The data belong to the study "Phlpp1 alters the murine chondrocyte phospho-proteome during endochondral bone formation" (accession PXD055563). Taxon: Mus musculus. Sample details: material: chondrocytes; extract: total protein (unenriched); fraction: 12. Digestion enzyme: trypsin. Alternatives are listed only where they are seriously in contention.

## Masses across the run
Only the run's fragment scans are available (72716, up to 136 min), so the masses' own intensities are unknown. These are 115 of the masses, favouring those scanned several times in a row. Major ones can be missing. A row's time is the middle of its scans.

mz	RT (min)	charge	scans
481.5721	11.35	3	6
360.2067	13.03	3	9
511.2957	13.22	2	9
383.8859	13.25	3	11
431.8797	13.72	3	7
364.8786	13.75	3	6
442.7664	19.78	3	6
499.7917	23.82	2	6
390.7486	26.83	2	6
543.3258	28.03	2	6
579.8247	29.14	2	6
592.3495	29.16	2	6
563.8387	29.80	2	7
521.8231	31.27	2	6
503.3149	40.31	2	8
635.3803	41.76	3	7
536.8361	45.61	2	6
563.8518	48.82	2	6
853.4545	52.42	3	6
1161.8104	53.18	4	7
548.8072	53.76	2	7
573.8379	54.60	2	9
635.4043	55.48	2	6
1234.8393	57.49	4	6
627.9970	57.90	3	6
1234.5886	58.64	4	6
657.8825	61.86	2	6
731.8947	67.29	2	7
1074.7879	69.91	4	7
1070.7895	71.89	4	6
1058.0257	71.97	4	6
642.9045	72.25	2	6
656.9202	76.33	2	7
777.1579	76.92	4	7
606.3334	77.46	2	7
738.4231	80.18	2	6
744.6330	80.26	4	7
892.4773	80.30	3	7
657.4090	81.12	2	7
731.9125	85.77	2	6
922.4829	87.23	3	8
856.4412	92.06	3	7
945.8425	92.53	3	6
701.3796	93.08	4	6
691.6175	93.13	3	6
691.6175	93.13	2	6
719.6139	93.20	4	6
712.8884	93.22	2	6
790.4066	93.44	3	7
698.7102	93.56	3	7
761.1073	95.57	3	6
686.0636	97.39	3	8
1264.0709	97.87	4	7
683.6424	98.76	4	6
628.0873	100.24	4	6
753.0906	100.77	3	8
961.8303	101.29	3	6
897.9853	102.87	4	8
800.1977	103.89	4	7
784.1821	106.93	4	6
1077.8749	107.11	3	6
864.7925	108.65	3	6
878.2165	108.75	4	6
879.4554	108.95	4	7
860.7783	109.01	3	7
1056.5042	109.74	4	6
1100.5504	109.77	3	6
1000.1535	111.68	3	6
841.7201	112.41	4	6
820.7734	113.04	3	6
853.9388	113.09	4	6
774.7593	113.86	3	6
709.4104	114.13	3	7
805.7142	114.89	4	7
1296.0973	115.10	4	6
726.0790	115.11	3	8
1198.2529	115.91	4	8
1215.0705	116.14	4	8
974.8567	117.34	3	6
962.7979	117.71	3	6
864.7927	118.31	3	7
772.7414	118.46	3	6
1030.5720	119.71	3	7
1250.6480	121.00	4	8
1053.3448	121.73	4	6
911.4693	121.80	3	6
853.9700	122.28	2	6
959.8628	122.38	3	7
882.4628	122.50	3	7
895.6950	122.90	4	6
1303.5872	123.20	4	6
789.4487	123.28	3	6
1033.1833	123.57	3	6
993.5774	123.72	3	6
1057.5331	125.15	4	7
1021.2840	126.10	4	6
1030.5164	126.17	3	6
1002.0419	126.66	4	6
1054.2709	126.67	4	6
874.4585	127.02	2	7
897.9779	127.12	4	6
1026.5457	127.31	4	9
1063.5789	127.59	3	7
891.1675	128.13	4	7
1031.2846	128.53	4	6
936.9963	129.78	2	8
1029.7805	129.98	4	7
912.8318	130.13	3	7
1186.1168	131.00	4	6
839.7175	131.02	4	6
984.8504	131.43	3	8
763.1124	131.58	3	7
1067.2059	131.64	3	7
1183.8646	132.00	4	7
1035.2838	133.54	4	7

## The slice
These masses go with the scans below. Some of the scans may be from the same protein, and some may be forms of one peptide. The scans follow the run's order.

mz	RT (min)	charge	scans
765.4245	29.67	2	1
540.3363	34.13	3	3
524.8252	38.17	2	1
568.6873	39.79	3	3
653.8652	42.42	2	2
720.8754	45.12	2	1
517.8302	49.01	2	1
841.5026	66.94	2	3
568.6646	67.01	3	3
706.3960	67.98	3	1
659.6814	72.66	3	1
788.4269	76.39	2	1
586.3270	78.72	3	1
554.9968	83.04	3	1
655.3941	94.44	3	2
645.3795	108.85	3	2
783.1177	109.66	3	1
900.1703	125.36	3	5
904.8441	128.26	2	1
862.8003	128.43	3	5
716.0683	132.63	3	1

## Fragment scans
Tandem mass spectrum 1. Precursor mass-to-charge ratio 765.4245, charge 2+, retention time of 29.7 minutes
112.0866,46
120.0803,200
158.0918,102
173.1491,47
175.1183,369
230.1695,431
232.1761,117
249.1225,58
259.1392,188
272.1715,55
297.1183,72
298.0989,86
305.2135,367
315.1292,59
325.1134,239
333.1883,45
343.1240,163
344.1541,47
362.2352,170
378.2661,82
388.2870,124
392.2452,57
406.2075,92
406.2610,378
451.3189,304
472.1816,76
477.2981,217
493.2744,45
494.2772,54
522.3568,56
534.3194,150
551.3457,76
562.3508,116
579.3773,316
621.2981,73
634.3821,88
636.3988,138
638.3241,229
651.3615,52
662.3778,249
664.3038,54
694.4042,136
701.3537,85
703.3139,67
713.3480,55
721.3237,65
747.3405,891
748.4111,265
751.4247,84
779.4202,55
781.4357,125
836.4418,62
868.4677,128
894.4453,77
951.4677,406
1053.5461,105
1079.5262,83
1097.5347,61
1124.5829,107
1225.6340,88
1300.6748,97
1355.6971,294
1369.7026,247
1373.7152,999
Potential peptides:
1. [TMTpro]-TAGQSSDQK[TMTpro]: firm, 99%
Fragment annotation: [(951.4677, "b7"), (406.2610, "b1"), (305.2135, "whole tag"), (579.3773, "y2"), (451.3189, "y1"), (662.3778, "b4"), (477.2981, "b2"), (534.3194, "b3"), (694.4042, "y3"), (868.4677, "y5"), (781.4357, "y4"), (562.3508, "y2-NH3"), (1124.5829, "y8"), (1053.5461, "y7"), (634.3821, "a4"), (1079.5262, "b8"), (378.2661, "a1"), (836.4418, "b6"), (344.1541, "internal AGQS")]

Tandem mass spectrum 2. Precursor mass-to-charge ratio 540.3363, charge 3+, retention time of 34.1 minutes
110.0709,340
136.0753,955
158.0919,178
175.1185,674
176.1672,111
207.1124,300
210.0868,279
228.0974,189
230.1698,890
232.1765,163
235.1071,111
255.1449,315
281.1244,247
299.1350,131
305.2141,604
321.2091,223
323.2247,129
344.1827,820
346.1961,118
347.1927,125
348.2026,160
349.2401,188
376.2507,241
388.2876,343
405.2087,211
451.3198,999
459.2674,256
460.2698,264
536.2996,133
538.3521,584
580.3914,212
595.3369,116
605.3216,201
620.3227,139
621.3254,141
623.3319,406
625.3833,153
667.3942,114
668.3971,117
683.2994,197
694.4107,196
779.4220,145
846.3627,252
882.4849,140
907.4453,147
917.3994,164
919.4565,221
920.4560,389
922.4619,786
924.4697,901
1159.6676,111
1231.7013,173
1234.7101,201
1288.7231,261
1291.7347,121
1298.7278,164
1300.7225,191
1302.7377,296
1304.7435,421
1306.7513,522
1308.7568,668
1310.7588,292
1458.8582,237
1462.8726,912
Potential peptides:
1. [TMTpro]-K[TMTpro]SDAASK[TMTpro]: tentative, 50%
2. [TMTpro]-K[TMTpro]EAGSSK[TMTpro]: speculative, 10%
3. something else: tentative, 40%
The fragments do not clearly separate these candidates.
Fragment annotation for the first candidate: [(451.3198, "y1"), (305.2141, "whole tag"), (538.3521, "y2"), (882.4849, "y6")]

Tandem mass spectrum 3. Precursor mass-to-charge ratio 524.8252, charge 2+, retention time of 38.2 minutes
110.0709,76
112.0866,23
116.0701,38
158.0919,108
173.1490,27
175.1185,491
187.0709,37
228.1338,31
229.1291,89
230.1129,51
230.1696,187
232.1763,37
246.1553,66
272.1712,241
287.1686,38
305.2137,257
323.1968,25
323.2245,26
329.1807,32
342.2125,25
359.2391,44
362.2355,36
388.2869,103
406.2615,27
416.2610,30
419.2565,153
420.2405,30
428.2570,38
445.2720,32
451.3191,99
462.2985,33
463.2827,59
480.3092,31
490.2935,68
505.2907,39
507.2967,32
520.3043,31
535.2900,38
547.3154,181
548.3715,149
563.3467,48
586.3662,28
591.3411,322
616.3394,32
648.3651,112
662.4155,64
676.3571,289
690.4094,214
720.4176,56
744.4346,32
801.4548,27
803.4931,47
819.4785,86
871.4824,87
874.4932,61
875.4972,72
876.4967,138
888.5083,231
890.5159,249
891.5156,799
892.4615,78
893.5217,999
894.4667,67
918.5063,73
Potential peptides:
1. [TMTpro]-GTQVIAR: firm, 98%
Fragment annotation: [(175.1185, "y1"), (591.3411, "b3"), (305.2137, "whole tag"), (690.4094, "b4"), (158.0919, "y1-NH3"), (229.1291, "y2-NH3"), (246.1553, "y2"), (662.4155, "a4"), (463.2827, "b2"), (563.3467, "a3"), (803.4931, "b5"), (359.2391, "y3"), (362.2355, "b1"), (445.2720, "b2-H2O"), (329.1807, "internal TQV"), (586.3662, "y5"), (342.2125, "y3-NH3"), (112.0866, "imm. R-NH3")]

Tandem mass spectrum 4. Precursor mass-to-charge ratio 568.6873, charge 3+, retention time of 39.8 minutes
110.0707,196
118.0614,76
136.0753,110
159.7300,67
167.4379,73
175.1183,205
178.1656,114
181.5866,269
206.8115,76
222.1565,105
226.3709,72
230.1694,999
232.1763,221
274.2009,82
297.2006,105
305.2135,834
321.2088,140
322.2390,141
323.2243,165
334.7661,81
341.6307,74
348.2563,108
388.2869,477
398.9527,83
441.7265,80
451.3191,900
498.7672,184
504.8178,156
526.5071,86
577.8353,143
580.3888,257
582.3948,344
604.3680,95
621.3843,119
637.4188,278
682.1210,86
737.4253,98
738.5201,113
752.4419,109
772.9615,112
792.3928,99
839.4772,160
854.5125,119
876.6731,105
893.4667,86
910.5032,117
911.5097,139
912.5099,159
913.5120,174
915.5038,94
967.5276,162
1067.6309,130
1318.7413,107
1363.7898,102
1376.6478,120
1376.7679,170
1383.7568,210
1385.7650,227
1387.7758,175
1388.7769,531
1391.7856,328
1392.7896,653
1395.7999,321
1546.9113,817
Potential peptides:
1. [TMTpro]-K[TMTpro]QSDSVK[TMTpro]: good, 90%
Fragment annotation: [(451.3191, "y1"), (305.2135, "whole tag"), (637.4188, "y3"), (967.5276, "y6"), (839.4772, "y5"), (577.8353, "b5^2"), (1067.6309, "b4"), (752.4419, "y4")]

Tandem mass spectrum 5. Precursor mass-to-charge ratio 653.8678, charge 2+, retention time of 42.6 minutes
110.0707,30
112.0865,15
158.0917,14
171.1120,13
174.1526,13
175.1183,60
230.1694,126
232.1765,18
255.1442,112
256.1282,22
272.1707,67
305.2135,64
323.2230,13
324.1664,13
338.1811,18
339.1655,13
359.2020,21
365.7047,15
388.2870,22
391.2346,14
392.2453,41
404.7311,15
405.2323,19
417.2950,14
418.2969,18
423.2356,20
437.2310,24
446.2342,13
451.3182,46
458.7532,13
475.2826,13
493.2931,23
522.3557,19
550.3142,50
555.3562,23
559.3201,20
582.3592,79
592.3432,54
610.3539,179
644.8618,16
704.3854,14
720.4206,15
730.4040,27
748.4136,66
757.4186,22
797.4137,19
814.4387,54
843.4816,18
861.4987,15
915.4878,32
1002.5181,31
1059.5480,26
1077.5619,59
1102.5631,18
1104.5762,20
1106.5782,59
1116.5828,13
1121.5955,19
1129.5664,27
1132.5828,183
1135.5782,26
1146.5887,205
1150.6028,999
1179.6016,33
Potential peptides:
1. [TMTpro]-STGPTLSSPR: firm, 99%
Fragment annotation: [(255.1442, "y2-NH3"), (272.1707, "y2"), (748.4136, "b5"), (305.2135, "whole tag"), (175.1183, "y1"), (814.4387, "y8"), (550.3142, "b3"), (392.2453, "b1"), (915.4878, "y9"), (730.4040, "b5-H2O"), (493.2931, "b2"), (256.1282, "internal TGP"), (757.4186, "y7"), (359.2020, "y3"), (559.3201, "y5"), (797.4137, "y8-NH3"), (843.4816, "b6-H2O"), (644.8618, "parent-H2O^2"), (112.0865, "imm. R-NH3"), (720.4206, "a5"), (861.4987, "b6"), (158.0917, "y1-NH3"), (446.2342, "y4"), (475.2826, "b2-H2O")]

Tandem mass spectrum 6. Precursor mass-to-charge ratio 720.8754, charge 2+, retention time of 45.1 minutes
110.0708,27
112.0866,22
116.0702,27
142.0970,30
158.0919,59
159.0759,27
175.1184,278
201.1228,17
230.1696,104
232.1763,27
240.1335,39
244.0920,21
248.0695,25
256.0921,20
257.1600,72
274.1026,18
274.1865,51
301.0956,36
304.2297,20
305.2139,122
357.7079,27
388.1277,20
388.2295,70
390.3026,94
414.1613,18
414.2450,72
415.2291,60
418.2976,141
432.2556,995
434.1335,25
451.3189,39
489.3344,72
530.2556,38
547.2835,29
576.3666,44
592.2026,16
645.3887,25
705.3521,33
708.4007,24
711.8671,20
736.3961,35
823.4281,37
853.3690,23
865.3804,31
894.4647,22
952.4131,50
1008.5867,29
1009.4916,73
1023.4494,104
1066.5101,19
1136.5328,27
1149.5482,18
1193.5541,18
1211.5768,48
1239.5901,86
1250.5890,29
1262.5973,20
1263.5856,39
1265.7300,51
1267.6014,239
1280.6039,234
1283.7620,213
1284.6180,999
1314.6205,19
Potential peptides:
1. [TMTpro]-LASC[Carbamidomethyl]SADGTVR: firm, 99%
Fragment annotation: [(432.2556, "y4"), (175.1184, "y1"), (418.2976, "b1"), (305.2139, "whole tag"), (1023.4494, "y10"), (390.3026, "a1"), (1009.4916, "b7"), (257.1600, "y2-NH3"), (489.3344, "b2"), (414.2450, "y4-H2O"), (415.2291, "y4-NH3"), (158.0919, "y1-NH3"), (274.1865, "y2"), (952.4131, "y9"), (576.3666, "b3"), (530.2556, "y5-NH3"), (823.4281, "b5"), (736.3961, "b4"), (705.3521, "y7"), (865.3804, "y8"), (547.2835, "y5"), (159.0759, "internal AS"), (248.0695, "internal SC[Carbamidomethyl]"), (434.1335, "internal C[Carbamidomethyl]SAD"), (708.4007, "a4"), (894.4647, "b6"), (112.0866, "imm. R-NH3"), (244.0920, "internal ADG"), (711.8671, "parent-H2O^2"), (256.0921, "internal SAD-H2O"), (1066.5101, "b8"), (274.1026, "internal SAD"), (1149.5482, "b9-H2O"), (201.1228, "internal TV")]

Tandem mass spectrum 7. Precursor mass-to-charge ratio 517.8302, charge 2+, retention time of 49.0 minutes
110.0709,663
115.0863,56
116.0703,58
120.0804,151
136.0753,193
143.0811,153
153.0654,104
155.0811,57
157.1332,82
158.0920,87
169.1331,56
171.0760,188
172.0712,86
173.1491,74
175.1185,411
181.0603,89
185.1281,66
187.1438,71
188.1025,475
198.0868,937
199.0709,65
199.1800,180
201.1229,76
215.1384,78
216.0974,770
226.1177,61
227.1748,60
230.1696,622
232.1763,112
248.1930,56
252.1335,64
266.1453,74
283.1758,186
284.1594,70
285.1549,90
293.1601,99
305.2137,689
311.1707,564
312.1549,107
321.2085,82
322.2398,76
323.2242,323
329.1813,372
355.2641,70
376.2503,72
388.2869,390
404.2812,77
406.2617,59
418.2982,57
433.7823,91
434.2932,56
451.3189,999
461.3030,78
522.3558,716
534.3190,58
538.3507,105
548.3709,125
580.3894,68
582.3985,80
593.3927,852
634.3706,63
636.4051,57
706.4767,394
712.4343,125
Potential peptides:
1. NTIIAAK[TMTpro]: good, 95%
Fragment annotation: [(451.3189, "y1"), (198.0868, "b2-H2O"), (593.3927, "y3"), (216.0974, "b2"), (522.3558, "y2"), (305.2137, "whole tag"), (311.1707, "b3-H2O"), (188.1025, "a2"), (706.4767, "y4"), (329.1813, "b3"), (199.1800, "internal II-CO"), (143.0811, "internal AA"), (312.1549, "b3-NH3"), (157.1332, "internal IA-CO"), (215.1384, "internal TI"), (187.1438, "internal TI-CO"), (185.1281, "internal IA"), (199.0709, "b2-NH3"), (227.1748, "internal II"), (115.0863, "internal AA-CO"), (434.2932, "y1-NH3")]

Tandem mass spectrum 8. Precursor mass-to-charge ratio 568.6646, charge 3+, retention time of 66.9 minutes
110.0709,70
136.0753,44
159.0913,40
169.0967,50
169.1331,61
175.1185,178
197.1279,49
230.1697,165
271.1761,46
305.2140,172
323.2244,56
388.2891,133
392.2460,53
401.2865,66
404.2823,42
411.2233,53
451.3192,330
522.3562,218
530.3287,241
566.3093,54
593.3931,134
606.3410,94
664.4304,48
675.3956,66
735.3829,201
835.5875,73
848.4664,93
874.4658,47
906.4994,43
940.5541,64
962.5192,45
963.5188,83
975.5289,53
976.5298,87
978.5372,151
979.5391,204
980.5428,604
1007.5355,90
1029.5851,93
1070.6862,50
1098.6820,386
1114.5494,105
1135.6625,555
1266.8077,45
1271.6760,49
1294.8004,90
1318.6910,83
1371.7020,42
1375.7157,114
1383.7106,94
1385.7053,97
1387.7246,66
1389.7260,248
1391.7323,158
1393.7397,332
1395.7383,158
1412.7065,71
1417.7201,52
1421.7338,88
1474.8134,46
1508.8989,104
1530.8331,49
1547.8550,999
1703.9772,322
Potential peptides: no peptide assigned

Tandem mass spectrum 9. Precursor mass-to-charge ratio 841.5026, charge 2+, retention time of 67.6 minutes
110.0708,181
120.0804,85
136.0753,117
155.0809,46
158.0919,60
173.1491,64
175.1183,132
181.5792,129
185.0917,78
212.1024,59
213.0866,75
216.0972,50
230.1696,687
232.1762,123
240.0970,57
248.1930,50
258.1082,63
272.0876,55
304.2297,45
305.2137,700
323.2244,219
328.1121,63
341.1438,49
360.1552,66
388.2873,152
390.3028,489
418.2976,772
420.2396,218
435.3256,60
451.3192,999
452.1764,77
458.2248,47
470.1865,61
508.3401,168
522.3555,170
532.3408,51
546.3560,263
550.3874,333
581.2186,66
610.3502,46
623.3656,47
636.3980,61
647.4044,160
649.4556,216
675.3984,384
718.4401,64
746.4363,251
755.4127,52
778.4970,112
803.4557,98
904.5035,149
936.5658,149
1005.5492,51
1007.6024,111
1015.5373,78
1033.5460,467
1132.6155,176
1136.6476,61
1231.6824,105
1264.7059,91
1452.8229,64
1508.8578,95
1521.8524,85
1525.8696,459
Potential peptides:
1. [TMTpro]-IQEAGTEVVK[TMTpro]: firm, 99%
Fragment annotation: [(451.3192, "y1"), (418.2976, "b1"), (305.2137, "whole tag"), (390.3028, "a1"), (1033.5460, "b7"), (675.3984, "b3"), (550.3874, "y2"), (546.3560, "b2"), (746.4363, "b4"), (649.4556, "y3"), (1132.6155, "b8"), (647.4044, "a3"), (936.5658, "y6"), (904.5035, "b6"), (778.4970, "y4"), (1007.6024, "y7"), (1231.6824, "b9"), (803.4557, "b5"), (1264.7059, "y9"), (1015.5373, "b7-H2O"), (718.4401, "a4"), (258.1082, "internal QE"), (1136.6476, "y8"), (240.0970, "internal QE-H2O"), (1005.5492, "a7")]

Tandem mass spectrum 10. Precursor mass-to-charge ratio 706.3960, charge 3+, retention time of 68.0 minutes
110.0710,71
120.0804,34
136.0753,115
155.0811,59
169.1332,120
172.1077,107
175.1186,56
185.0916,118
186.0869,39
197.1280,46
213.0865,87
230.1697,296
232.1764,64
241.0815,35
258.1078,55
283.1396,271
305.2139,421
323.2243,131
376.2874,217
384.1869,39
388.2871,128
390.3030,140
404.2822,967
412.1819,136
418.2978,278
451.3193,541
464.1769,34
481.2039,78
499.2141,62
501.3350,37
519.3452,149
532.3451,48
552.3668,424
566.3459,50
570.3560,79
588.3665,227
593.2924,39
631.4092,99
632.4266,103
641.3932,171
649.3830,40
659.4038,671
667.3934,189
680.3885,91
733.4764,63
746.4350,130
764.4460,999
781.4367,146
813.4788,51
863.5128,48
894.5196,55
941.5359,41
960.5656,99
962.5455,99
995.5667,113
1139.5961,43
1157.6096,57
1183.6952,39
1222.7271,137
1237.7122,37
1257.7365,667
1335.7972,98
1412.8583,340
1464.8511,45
Potential peptides:
1. [TMTpro]-VPSAPGQESPVPDTK[TMTpro]: firm, 99%
Fragment annotation: [(764.4460, "y4"), (404.2822, "b1"), (659.4038, "b4"), (451.3193, "y1"), (552.3668, "y2"), (305.2139, "whole tag"), (283.1396, "internal PGQ"), (588.3665, "b3"), (376.2874, "a1"), (667.3934, "y3"), (641.3932, "b4-H2O"), (412.1819, "internal PGQE"), (746.4350, "y4-H2O"), (169.1332, "internal PV-CO"), (185.0916, "internal PS"), (631.4092, "a4"), (960.5656, "y6"), (213.0865, "internal PD"), (570.3560, "b3-H2O"), (499.2141, "internal PGQES"), (155.0811, "internal PG"), (1157.6096, "b9"), (258.1078, "internal QE"), (813.4788, "b6"), (863.5128, "y5"), (197.1280, "internal PV"), (1139.5961, "b9-H2O"), (941.5359, "b7"), (649.3830, "y3-H2O"), (186.0869, "internal GQ"), (501.3350, "b2")]
Looks chimeric with: [TMTpro]-ITITNDK[TMTpro] (2+), giving b2 519.3452, y2 566.3459, b3 632.4266, y3 680.3885, b4 733.4764, y4 781.4367, y5 894.5196, b6 962.5455, y6 995.5667

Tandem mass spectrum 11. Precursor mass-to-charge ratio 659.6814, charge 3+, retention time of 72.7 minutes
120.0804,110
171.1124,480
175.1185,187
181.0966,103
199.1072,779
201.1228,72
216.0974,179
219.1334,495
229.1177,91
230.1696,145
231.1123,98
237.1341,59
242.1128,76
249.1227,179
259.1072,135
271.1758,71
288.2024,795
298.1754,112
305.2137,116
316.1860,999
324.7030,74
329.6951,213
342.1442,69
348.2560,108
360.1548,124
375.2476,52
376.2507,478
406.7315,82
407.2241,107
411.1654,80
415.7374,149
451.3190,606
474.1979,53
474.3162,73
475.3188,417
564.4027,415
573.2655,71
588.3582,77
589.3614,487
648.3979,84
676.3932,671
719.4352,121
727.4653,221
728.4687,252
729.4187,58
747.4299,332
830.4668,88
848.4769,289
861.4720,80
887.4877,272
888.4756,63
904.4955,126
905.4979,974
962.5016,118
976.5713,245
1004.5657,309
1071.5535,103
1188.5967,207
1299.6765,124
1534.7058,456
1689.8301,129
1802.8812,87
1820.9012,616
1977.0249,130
Potential peptides:
1. [TMTpro]-AC[Carbamidomethyl]PRPEGLNFQDLR: firm, 99%
Fragment annotation: [(288.2024, "y2"), (376.2507, "b1"), (1188.5967, "y10"), (175.1185, "y1"), (1977.0249, "parent"), (1689.8301, "b12"), (1299.6765, "b9"), (962.5016, "y8"), (305.2137, "whole tag"), (120.0804, "imm. F"), (348.2560, "a1"), (271.1758, "y2-NH3")]
Looks chimeric with: [TMTpro]-AVNSATGVPTV (2+), giving y2 219.1334, y3 316.1860, b2 475.3188, b3 589.3614, b4 676.3932, b5 747.4299, b6 848.4769, b7 905.4979, b8 1004.5657

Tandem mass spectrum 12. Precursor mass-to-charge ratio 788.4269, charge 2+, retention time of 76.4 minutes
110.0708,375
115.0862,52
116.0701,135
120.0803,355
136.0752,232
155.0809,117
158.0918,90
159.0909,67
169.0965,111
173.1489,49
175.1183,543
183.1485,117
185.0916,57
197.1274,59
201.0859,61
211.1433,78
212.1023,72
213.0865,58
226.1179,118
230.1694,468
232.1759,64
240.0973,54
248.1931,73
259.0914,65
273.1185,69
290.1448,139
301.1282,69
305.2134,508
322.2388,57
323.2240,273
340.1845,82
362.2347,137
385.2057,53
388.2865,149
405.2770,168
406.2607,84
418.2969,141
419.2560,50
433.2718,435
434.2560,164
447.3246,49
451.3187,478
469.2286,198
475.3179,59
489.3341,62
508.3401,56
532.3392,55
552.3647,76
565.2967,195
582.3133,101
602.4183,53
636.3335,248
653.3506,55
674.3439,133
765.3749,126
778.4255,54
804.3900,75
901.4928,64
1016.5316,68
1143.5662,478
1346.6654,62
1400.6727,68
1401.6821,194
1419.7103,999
Potential peptides:
1. [TMTpro]-QPLEELAAEDR via the M+1 peak: tentative, 45%
2. something else: tentative, 55%
Fragment annotation: [(175.1183, "y1"), (305.2134, "whole tag"), (433.2718, "b1"), (405.2770, "a1"), (290.1448, "y2"), (674.3439, "y6"), (158.0918, "y1-NH3"), (273.1185, "y2-NH3"), (901.4928, "b5")]

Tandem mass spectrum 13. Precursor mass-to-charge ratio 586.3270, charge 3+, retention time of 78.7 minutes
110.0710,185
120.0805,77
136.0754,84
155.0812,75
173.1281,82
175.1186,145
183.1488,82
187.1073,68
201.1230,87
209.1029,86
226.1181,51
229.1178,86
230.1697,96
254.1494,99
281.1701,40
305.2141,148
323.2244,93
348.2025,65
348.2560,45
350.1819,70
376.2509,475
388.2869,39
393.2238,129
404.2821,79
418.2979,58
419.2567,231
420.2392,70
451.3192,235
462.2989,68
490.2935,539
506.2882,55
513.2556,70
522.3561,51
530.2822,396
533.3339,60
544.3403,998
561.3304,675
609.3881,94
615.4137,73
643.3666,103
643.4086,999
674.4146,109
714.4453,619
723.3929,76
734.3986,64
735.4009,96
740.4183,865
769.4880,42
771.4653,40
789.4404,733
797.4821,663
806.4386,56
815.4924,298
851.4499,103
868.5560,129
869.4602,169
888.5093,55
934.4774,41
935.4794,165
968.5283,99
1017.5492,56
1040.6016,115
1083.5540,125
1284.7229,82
Potential peptides:
1. [TMTpro]-NAALDVEPIHAFR: firm, 99%
Fragment annotation: [(740.4183, "y6"), (789.4404, "b5"), (561.3304, "b3"), (490.2935, "b2"), (530.2822, "y4"), (419.2567, "b1"), (110.0710, "imm. H"), (869.4602, "y7"), (305.2141, "whole tag"), (175.1186, "y1"), (393.2238, "y3"), (1083.5540, "y9"), (674.4146, "b4"), (643.3666, "y5"), (851.4499, "y7-H2O"), (968.5283, "y8"), (201.1230, "internal LD-CO"), (209.1029, "internal HA"), (229.1178, "internal LD"), (120.0805, "imm. F"), (723.3929, "y6-NH3"), (513.2556, "y4-NH3"), (462.2989, "a2"), (348.2025, "internal PIH"), (533.3339, "a3"), (1017.5492, "b7"), (888.5093, "b6")]

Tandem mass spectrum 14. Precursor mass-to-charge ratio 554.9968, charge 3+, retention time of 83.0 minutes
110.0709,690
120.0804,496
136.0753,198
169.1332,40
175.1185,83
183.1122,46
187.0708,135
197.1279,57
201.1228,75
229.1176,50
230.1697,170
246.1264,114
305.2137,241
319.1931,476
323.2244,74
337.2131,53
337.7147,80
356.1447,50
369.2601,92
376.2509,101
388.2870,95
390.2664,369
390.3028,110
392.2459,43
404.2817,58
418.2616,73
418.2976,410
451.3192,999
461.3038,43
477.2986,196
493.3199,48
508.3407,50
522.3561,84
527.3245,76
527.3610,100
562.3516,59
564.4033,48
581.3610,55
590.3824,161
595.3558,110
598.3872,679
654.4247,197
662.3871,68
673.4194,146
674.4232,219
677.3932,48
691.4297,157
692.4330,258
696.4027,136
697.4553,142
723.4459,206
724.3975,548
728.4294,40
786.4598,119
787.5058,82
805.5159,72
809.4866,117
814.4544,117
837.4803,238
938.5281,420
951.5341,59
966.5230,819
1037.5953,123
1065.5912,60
Potential peptides:
1. VLRPEELEVFK[TMTpro]: firm, 99%
Fragment annotation: [(451.3192, "y1"), (966.5230, "b8"), (598.3872, "y2"), (724.3975, "b6"), (120.0804, "imm. F"), (938.5281, "a8"), (305.2137, "whole tag"), (837.4803, "b7"), (697.4553, "y3"), (696.4027, "a6"), (1037.5953, "a9"), (809.4866, "a7"), (595.3558, "b5"), (369.2601, "b3"), (1065.5912, "b9"), (581.3610, "y2-NH3"), (356.1447, "internal PEE")]

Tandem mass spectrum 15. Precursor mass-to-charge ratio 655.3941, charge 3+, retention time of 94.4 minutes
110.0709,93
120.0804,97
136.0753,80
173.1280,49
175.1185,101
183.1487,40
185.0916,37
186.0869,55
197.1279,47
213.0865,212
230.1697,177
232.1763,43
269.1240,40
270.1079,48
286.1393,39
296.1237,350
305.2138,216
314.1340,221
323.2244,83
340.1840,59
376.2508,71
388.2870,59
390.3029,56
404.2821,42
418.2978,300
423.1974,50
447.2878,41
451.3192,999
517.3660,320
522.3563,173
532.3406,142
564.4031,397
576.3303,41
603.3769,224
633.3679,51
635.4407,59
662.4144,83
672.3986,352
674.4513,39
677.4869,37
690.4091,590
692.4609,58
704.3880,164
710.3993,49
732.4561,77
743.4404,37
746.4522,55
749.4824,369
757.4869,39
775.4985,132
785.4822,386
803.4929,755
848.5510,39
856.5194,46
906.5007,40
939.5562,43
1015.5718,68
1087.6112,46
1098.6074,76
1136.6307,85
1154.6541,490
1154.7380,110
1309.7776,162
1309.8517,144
Potential peptides:
1. [TMTpro]-LNASLPDTVGQLK[TMTpro]: firm, 99%
Fragment annotation: [(451.3192, "y1"), (803.4929, "b5"), (690.4091, "b4"), (564.4031, "y2"), (785.4822, "b5-H2O"), (749.4824, "y4"), (672.3986, "b4-H2O"), (296.1237, "internal PDT-H2O"), (418.2978, "b1"), (603.3769, "b3"), (314.1340, "internal PDT"), (305.2138, "whole tag"), (213.0865, "internal PD"), (532.3406, "b2"), (775.4985, "a5"), (662.4144, "a4"), (732.4561, "y4-NH3"), (1098.6074, "b8-H2O"), (1015.5718, "b7"), (692.4609, "y3"), (390.3029, "a1"), (186.0869, "internal NA"), (674.4513, "y3-H2O"), (848.5510, "y5"), (185.0916, "internal PD-CO")]

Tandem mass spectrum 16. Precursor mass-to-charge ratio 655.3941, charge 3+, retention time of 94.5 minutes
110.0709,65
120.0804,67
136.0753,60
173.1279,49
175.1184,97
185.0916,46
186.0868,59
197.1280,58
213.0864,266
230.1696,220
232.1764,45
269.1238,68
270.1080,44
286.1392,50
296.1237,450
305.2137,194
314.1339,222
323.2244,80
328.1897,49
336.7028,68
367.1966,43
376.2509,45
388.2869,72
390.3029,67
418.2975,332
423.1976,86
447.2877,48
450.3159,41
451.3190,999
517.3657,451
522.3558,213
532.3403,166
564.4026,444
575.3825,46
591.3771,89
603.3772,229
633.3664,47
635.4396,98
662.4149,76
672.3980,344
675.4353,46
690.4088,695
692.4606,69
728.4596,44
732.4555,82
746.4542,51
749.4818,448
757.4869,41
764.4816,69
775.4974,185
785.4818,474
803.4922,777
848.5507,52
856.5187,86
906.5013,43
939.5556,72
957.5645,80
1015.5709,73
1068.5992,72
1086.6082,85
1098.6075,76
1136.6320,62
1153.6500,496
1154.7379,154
Same precursor as scan 15 and at about the same time. The peaks in common include that scan's b4, b5, b7, y1, y2, y3, y4 and y5.
Potential peptides:
1. [TMTpro]-LNASLPDTVGQLK[TMTpro]: firm, 99%
Fragment annotation: [(451.3190, "y1"), (803.4922, "b5"), (690.4088, "b4"), (785.4818, "b5-H2O"), (296.1237, "internal PDT-H2O"), (749.4818, "y4"), (564.4026, "y2"), (672.3980, "b4-H2O"), (418.2975, "b1"), (213.0864, "internal PD"), (603.3772, "b3"), (314.1339, "internal PDT"), (305.2137, "whole tag"), (775.4974, "a5"), (532.3403, "b2"), (732.4555, "y4-NH3"), (1098.6075, "b8-H2O"), (662.4149, "a4"), (1015.5709, "b7"), (692.4606, "y3"), (390.3029, "a1"), (186.0868, "internal NA"), (848.5507, "y5"), (185.0916, "internal PD-CO"), (575.3825, "a3"), (675.4353, "y3-NH3")]

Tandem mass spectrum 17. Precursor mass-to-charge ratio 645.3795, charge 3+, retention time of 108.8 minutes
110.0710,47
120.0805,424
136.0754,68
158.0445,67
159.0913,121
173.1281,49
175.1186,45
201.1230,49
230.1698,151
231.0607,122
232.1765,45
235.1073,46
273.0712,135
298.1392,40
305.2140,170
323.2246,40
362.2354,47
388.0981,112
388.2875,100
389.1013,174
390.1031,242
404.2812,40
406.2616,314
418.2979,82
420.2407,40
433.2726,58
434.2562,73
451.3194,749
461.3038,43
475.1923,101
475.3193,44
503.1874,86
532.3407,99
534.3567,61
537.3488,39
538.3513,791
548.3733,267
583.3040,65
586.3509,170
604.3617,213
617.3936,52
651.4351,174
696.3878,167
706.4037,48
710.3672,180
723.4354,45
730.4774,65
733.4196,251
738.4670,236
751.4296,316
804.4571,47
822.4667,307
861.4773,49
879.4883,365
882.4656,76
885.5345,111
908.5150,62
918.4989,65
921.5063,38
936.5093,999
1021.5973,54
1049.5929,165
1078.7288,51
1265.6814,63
Potential peptides:
1. [TMTpro]-TPTFAGGLFSISK[TMTpro]: firm, 99%
Fragment annotation: [(936.5093, "b7"), (538.3513, "y2"), (451.3194, "y1"), (120.0805, "imm. F"), (879.4883, "b6"), (751.4296, "b4"), (406.2616, "b1"), (822.4667, "b5"), (733.4196, "b4-H2O"), (738.4670, "y4"), (604.3617, "b3"), (651.4351, "y3"), (305.2140, "whole tag"), (586.3509, "b3-H2O"), (1049.5929, "b8"), (885.5345, "y5"), (918.4989, "b7-H2O"), (1265.6814, "b10-H2O"), (908.5150, "a7"), (1021.5973, "a8"), (173.1281, "internal SI-CO"), (201.1230, "internal SI"), (861.4773, "b6-H2O"), (804.4571, "b5-H2O"), (235.1073, "internal FS"), (723.4354, "a4"), (475.3193, "a2")]

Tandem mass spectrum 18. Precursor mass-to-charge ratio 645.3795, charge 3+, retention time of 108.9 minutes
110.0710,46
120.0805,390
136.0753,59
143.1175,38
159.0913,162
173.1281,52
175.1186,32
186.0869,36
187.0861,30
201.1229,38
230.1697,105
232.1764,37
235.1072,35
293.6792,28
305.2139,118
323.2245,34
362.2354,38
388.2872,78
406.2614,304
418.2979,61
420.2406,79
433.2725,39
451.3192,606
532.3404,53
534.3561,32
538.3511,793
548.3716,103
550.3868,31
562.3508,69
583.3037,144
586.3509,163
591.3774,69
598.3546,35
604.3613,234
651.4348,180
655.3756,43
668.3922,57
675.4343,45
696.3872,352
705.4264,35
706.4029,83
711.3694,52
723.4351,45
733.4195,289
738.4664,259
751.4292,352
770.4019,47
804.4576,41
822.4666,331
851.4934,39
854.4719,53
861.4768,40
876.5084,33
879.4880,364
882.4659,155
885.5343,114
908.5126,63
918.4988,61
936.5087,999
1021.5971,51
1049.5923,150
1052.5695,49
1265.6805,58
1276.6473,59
Same precursor as scan 17 and at about the same time. Shared peaks include scan 17's b6, b7, b8, y1, y2, y3, y4 and y5.
Potential peptides:
1. [TMTpro]-TPTFAGGLFSISK[TMTpro]: firm, 99%
Fragment annotation: [(936.5087, "b7"), (538.3511, "y2"), (451.3192, "y1"), (120.0805, "imm. F"), (879.4880, "b6"), (751.4292, "b4"), (822.4666, "b5"), (406.2614, "b1"), (733.4195, "b4-H2O"), (738.4664, "y4"), (604.3613, "b3"), (651.4348, "y3"), (586.3509, "b3-H2O"), (1049.5923, "b8"), (305.2139, "whole tag"), (885.5343, "y5"), (908.5126, "a7"), (918.4988, "b7-H2O"), (1265.6805, "b10-H2O"), (173.1281, "internal SI-CO"), (1021.5971, "a8"), (723.4351, "a4"), (804.4576, "b5-H2O"), (861.4768, "b6-H2O"), (851.4934, "a6"), (201.1229, "internal SI"), (186.0869, "internal AGG"), (235.1072, "internal FS")]

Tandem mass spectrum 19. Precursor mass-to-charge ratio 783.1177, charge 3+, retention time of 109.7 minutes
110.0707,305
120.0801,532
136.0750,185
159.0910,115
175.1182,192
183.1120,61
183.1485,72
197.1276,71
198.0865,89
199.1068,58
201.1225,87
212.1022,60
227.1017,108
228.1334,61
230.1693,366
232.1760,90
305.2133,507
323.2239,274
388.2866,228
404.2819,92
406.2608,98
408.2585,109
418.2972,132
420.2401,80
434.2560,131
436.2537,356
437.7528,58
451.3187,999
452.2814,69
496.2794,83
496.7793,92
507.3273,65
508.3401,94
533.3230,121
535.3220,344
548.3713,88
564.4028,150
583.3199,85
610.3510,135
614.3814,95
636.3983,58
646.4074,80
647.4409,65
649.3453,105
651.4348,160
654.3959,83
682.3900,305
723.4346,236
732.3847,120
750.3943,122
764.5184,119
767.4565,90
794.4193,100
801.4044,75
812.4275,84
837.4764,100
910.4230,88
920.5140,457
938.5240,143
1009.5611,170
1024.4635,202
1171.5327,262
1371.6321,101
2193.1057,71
Potential peptides:
1. [TMTpro]-FTGINTAILVGGMSTQK[TMTpro] via the M+1 peak: firm, 99%
Fragment annotation: [(451.3187, "y1"), (120.0801, "imm. F"), (305.2133, "whole tag"), (920.5140, "b6-H2O"), (535.3220, "b2-H2O"), (723.4346, "b4"), (1009.5611, "b7"), (938.5240, "b6"), (610.3510, "b3"), (837.4764, "b5"), (767.4565, "y4"), (452.2814, "b1")]

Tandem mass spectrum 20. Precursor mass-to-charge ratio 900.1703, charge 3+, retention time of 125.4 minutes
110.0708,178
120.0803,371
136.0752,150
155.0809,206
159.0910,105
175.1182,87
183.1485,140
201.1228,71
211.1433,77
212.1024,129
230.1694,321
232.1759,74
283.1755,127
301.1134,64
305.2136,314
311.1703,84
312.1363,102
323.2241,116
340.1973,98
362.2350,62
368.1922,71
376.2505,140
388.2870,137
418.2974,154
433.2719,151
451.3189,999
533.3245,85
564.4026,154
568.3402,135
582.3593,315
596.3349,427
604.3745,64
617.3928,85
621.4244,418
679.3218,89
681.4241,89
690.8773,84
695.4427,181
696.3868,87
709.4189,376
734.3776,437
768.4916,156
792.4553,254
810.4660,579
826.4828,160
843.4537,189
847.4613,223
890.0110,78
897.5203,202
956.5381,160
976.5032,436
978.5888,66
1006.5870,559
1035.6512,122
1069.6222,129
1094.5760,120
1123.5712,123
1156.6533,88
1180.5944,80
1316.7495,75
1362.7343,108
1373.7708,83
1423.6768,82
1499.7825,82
Potential peptides:
1. [TMTpro]-AGYITPVPGGVGPMTVAMLMK[TMTpro]: firm, 99%
Fragment annotation: [(451.3189, "y1"), (810.4660, "b5"), (1006.5870, "b7"), (596.3349, "b3"), (709.4189, "b4"), (582.3593, "y2"), (305.2136, "whole tag"), (792.4553, "b5-H2O"), (155.0809, "internal PG"), (897.5203, "y5"), (695.4427, "y3"), (826.4828, "y4"), (433.2719, "b2"), (136.0752, "imm. Y"), (376.2505, "b1"), (568.3402, "a3"), (212.1024, "internal PGG"), (681.4241, "a4"), (311.1703, "internal VPGG"), (1373.7708, "b12"), (1316.7495, "b11"), (368.1922, "internal PGGVG"), (201.1228, "internal TV"), (978.5888, "a7")]

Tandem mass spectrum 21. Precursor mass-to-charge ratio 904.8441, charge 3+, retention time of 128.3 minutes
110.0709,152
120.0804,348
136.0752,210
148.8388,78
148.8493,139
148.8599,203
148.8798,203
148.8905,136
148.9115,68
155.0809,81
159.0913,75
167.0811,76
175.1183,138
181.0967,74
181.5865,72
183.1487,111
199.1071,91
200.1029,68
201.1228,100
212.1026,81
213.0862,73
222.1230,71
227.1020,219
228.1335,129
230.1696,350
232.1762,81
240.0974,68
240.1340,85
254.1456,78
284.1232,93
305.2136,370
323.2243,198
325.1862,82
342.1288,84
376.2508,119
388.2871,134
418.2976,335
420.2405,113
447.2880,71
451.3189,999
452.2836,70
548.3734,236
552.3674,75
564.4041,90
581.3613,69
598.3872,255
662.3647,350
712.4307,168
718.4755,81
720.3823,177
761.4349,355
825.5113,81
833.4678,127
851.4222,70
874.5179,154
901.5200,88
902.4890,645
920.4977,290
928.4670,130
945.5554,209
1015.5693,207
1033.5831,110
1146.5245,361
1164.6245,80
Potential peptides:
1. [TMTpro]-AASEGLSLMLIGPEDVINFK[TMTpro]: firm, 99%
Fragment annotation: [(451.3189, "y1"), (902.4890, "b7-H2O"), (305.2136, "whole tag"), (120.0804, "imm. F"), (920.4977, "b7"), (598.3872, "y2"), (1015.5693, "b8-H2O"), (720.3823, "b5"), (712.4307, "y3"), (833.4678, "b6"), (376.2508, "b1"), (1033.5831, "b8"), (284.1232, "internal GPE"), (342.1288, "internal PED"), (825.5113, "y4"), (1164.6245, "b9"), (447.2880, "b2"), (581.3613, "y2-NH3")]

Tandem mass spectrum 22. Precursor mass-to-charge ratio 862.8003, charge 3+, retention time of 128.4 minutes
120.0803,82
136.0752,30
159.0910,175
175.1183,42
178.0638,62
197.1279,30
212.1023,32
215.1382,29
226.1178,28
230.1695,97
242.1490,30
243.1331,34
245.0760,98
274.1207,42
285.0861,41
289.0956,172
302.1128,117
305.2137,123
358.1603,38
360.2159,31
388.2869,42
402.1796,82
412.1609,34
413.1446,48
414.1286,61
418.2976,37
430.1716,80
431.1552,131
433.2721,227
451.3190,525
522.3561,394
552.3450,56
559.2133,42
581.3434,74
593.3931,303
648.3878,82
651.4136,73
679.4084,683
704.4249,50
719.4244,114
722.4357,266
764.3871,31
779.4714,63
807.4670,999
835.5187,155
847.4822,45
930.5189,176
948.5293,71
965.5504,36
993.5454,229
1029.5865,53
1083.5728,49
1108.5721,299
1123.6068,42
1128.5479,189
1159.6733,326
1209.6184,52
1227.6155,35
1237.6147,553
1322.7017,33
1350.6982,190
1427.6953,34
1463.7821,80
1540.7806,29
Potential peptides:
1. [TMTpro]-QFVQWDELLC[Carbamidomethyl]QLEAAK[TMTpro]: firm, 99%
Fragment annotation: [(807.4670, "b4"), (679.4084, "b3"), (1237.6147, "b7"), (451.3190, "y1"), (522.3561, "y2"), (593.3931, "y3"), (1108.5721, "b6"), (722.4357, "y4"), (993.5454, "b5"), (433.2721, "b1"), (1350.6982, "b8"), (159.0910, "imm. W"), (289.0956, "internal C[Carbamidomethyl]Q"), (835.5187, "y5"), (431.1552, "internal WDE"), (305.2137, "whole tag"), (302.1128, "internal WD"), (245.0760, "internal DE"), (402.1796, "internal LC[Carbamidomethyl]Q"), (120.0803, "imm. F"), (1463.7821, "b9"), (430.1716, "internal QWD"), (651.4136, "a3"), (779.4714, "a4"), (552.3450, "a2"), (1209.6184, "a7"), (704.4249, "y4-H2O"), (413.1446, "internal WDE-H2O"), (1123.6068, "y7"), (274.1207, "internal LC[Carbamidomethyl]"), (559.2133, "internal QWDE"), (358.1603, "internal DEL"), (965.5504, "a5"), (243.1331, "internal EL"), (1322.7017, "a8"), (242.1490, "internal QL"), (215.1382, "internal EL-CO")]

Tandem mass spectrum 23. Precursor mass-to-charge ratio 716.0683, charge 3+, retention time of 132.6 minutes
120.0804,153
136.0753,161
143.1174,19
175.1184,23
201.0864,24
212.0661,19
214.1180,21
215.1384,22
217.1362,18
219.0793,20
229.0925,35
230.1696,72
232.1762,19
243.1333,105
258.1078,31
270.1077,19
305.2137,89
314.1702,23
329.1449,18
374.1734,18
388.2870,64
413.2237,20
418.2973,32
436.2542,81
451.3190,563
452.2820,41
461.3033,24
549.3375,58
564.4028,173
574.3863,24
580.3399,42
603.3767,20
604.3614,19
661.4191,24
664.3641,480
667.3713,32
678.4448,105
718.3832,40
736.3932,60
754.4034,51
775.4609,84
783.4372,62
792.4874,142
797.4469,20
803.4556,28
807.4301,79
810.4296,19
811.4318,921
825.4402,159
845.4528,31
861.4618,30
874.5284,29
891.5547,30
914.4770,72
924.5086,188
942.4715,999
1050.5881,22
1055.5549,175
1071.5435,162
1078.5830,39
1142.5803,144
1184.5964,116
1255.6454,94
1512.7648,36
Potential peptides:
1. [TMTpro]-MLDFMLEAVNNIK[TMTpro]: firm, 99%
Fragment annotation: [(942.4715, "b5"), (811.4318, "b4"), (451.3190, "y1"), (664.3641, "b3"), (1055.5549, "b6"), (564.4028, "y2"), (120.0804, "imm. F"), (792.4874, "y4"), (1184.5964, "b7"), (678.4448, "y3"), (243.1333, "internal LE"), (1255.6454, "b8"), (305.2137, "whole tag"), (775.4609, "y4-NH3"), (436.2542, "b1"), (914.4770, "a5"), (783.4372, "a4"), (549.3375, "b2"), (229.0925, "internal NN"), (891.5547, "y5"), (874.5284, "y5-NH3"), (661.4191, "y3-NH3"), (201.0864, "internal EA"), (314.1702, "internal LEA"), (215.1384, "internal LE-CO"), (214.1180, "internal VN"), (374.1734, "internal MLE")]

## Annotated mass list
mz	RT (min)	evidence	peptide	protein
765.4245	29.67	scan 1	[TMTpro]-TAGQSSDQK[TMTpro]	Uhrf1
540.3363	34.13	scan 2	[TMTpro]-K[TMTpro]SDAASK[TMTpro] (only a guess)	Eif3m, if the peptide is right
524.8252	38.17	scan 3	[TMTpro]-GTQVIAR	Galnt3
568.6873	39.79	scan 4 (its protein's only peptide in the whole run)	[TMTpro]-K[TMTpro]QSDSVK[TMTpro]	Serf2 (rests on one peptide)
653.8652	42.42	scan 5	[TMTpro]-STGPTLSSPR	Uhrf1
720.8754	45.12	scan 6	[TMTpro]-LASC[Carbamidomethyl]SADGTVR	Strn4
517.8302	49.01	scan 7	NTIIAAK[TMTpro]	Mthfd2 (or a close relative)
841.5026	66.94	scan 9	[TMTpro]-IQEAGTEVVK[TMTpro]	Mdh2
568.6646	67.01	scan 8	unknown	-
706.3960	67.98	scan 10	[TMTpro]-VPSAPGQESPVPDTK[TMTpro]	Map1a
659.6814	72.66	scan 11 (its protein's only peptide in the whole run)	[TMTpro]-AC[Carbamidomethyl]PRPEGLNFQDLR	Rpa2 (rests on one peptide)
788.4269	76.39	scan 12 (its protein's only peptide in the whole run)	[TMTpro]-QPLEELAAEDR via the M+1 peak (only a guess)	Fmnl3, if the peptide is right (rests on one peptide)
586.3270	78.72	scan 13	[TMTpro]-NAALDVEPIHAFR	Strn4
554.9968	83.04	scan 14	VLRPEELEVFK[TMTpro]	Mthfd2
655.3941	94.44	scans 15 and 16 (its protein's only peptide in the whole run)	[TMTpro]-LNASLPDTVGQLK[TMTpro]	Ubtd1 (rests on one peptide)
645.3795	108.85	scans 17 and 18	[TMTpro]-TPTFAGGLFSISK[TMTpro]	Galnt3
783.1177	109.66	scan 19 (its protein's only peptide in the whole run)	[TMTpro]-FTGINTAILVGGMSTQK[TMTpro] via the M+1 peak	Ddx24 (rests on one peptide)
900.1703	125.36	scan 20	[TMTpro]-AGYITPVPGGVGPMTVAMLMK[TMTpro]	Mthfd2
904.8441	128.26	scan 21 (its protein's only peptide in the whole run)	[TMTpro]-AASEGLSLMLIGPEDVINFK[TMTpro]	Ddx24 (rests on one peptide)
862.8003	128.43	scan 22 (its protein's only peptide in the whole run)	[TMTpro]-QFVQWDELLC[Carbamidomethyl]QLEAAK[TMTpro]	Dctn3 (rests on one peptide)
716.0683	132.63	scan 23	[TMTpro]-MLDFMLEAVNNIK[TMTpro]	Galnt3

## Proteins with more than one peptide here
- Scans 1 and 5: 2 peptides of E3 ubiquitin-protein ligase UHRF1 (Uhrf1, Q8VDF2). These scans cover residues 497-505 and 649-658 of its 782 residues.
- Scans 3, 17, 18 and 23: 3 peptides of Polypeptide N-acetylgalactosaminyltransferase 3 (Galnt3, P70419). These scans cover residues 62-74, 359-371 and 428-434 of its 633 residues.
- Scans 6 and 13: 2 peptides of Striatin-4 (Strn4, P58404). These scans cover residues 483-495 and 566-576 of its 760 residues.
- Scans 7, 14 and 20: 3 peptides of Bifunctional methylenetetrahydrofolate dehydrogenase/cyclohydrolase, mitochondrial (Mthfd2, P18155). These scans cover residues 302-329 and 331-341 of its 350 residues. 1 of the peptides could also come from a close relative.
- Scans 19 and 21: 2 peptides of ATP-dependent RNA helicase DDX24 (Ddx24, Q9ESV0). These scans cover residues 413-429 and 681-700 of its 857 residues.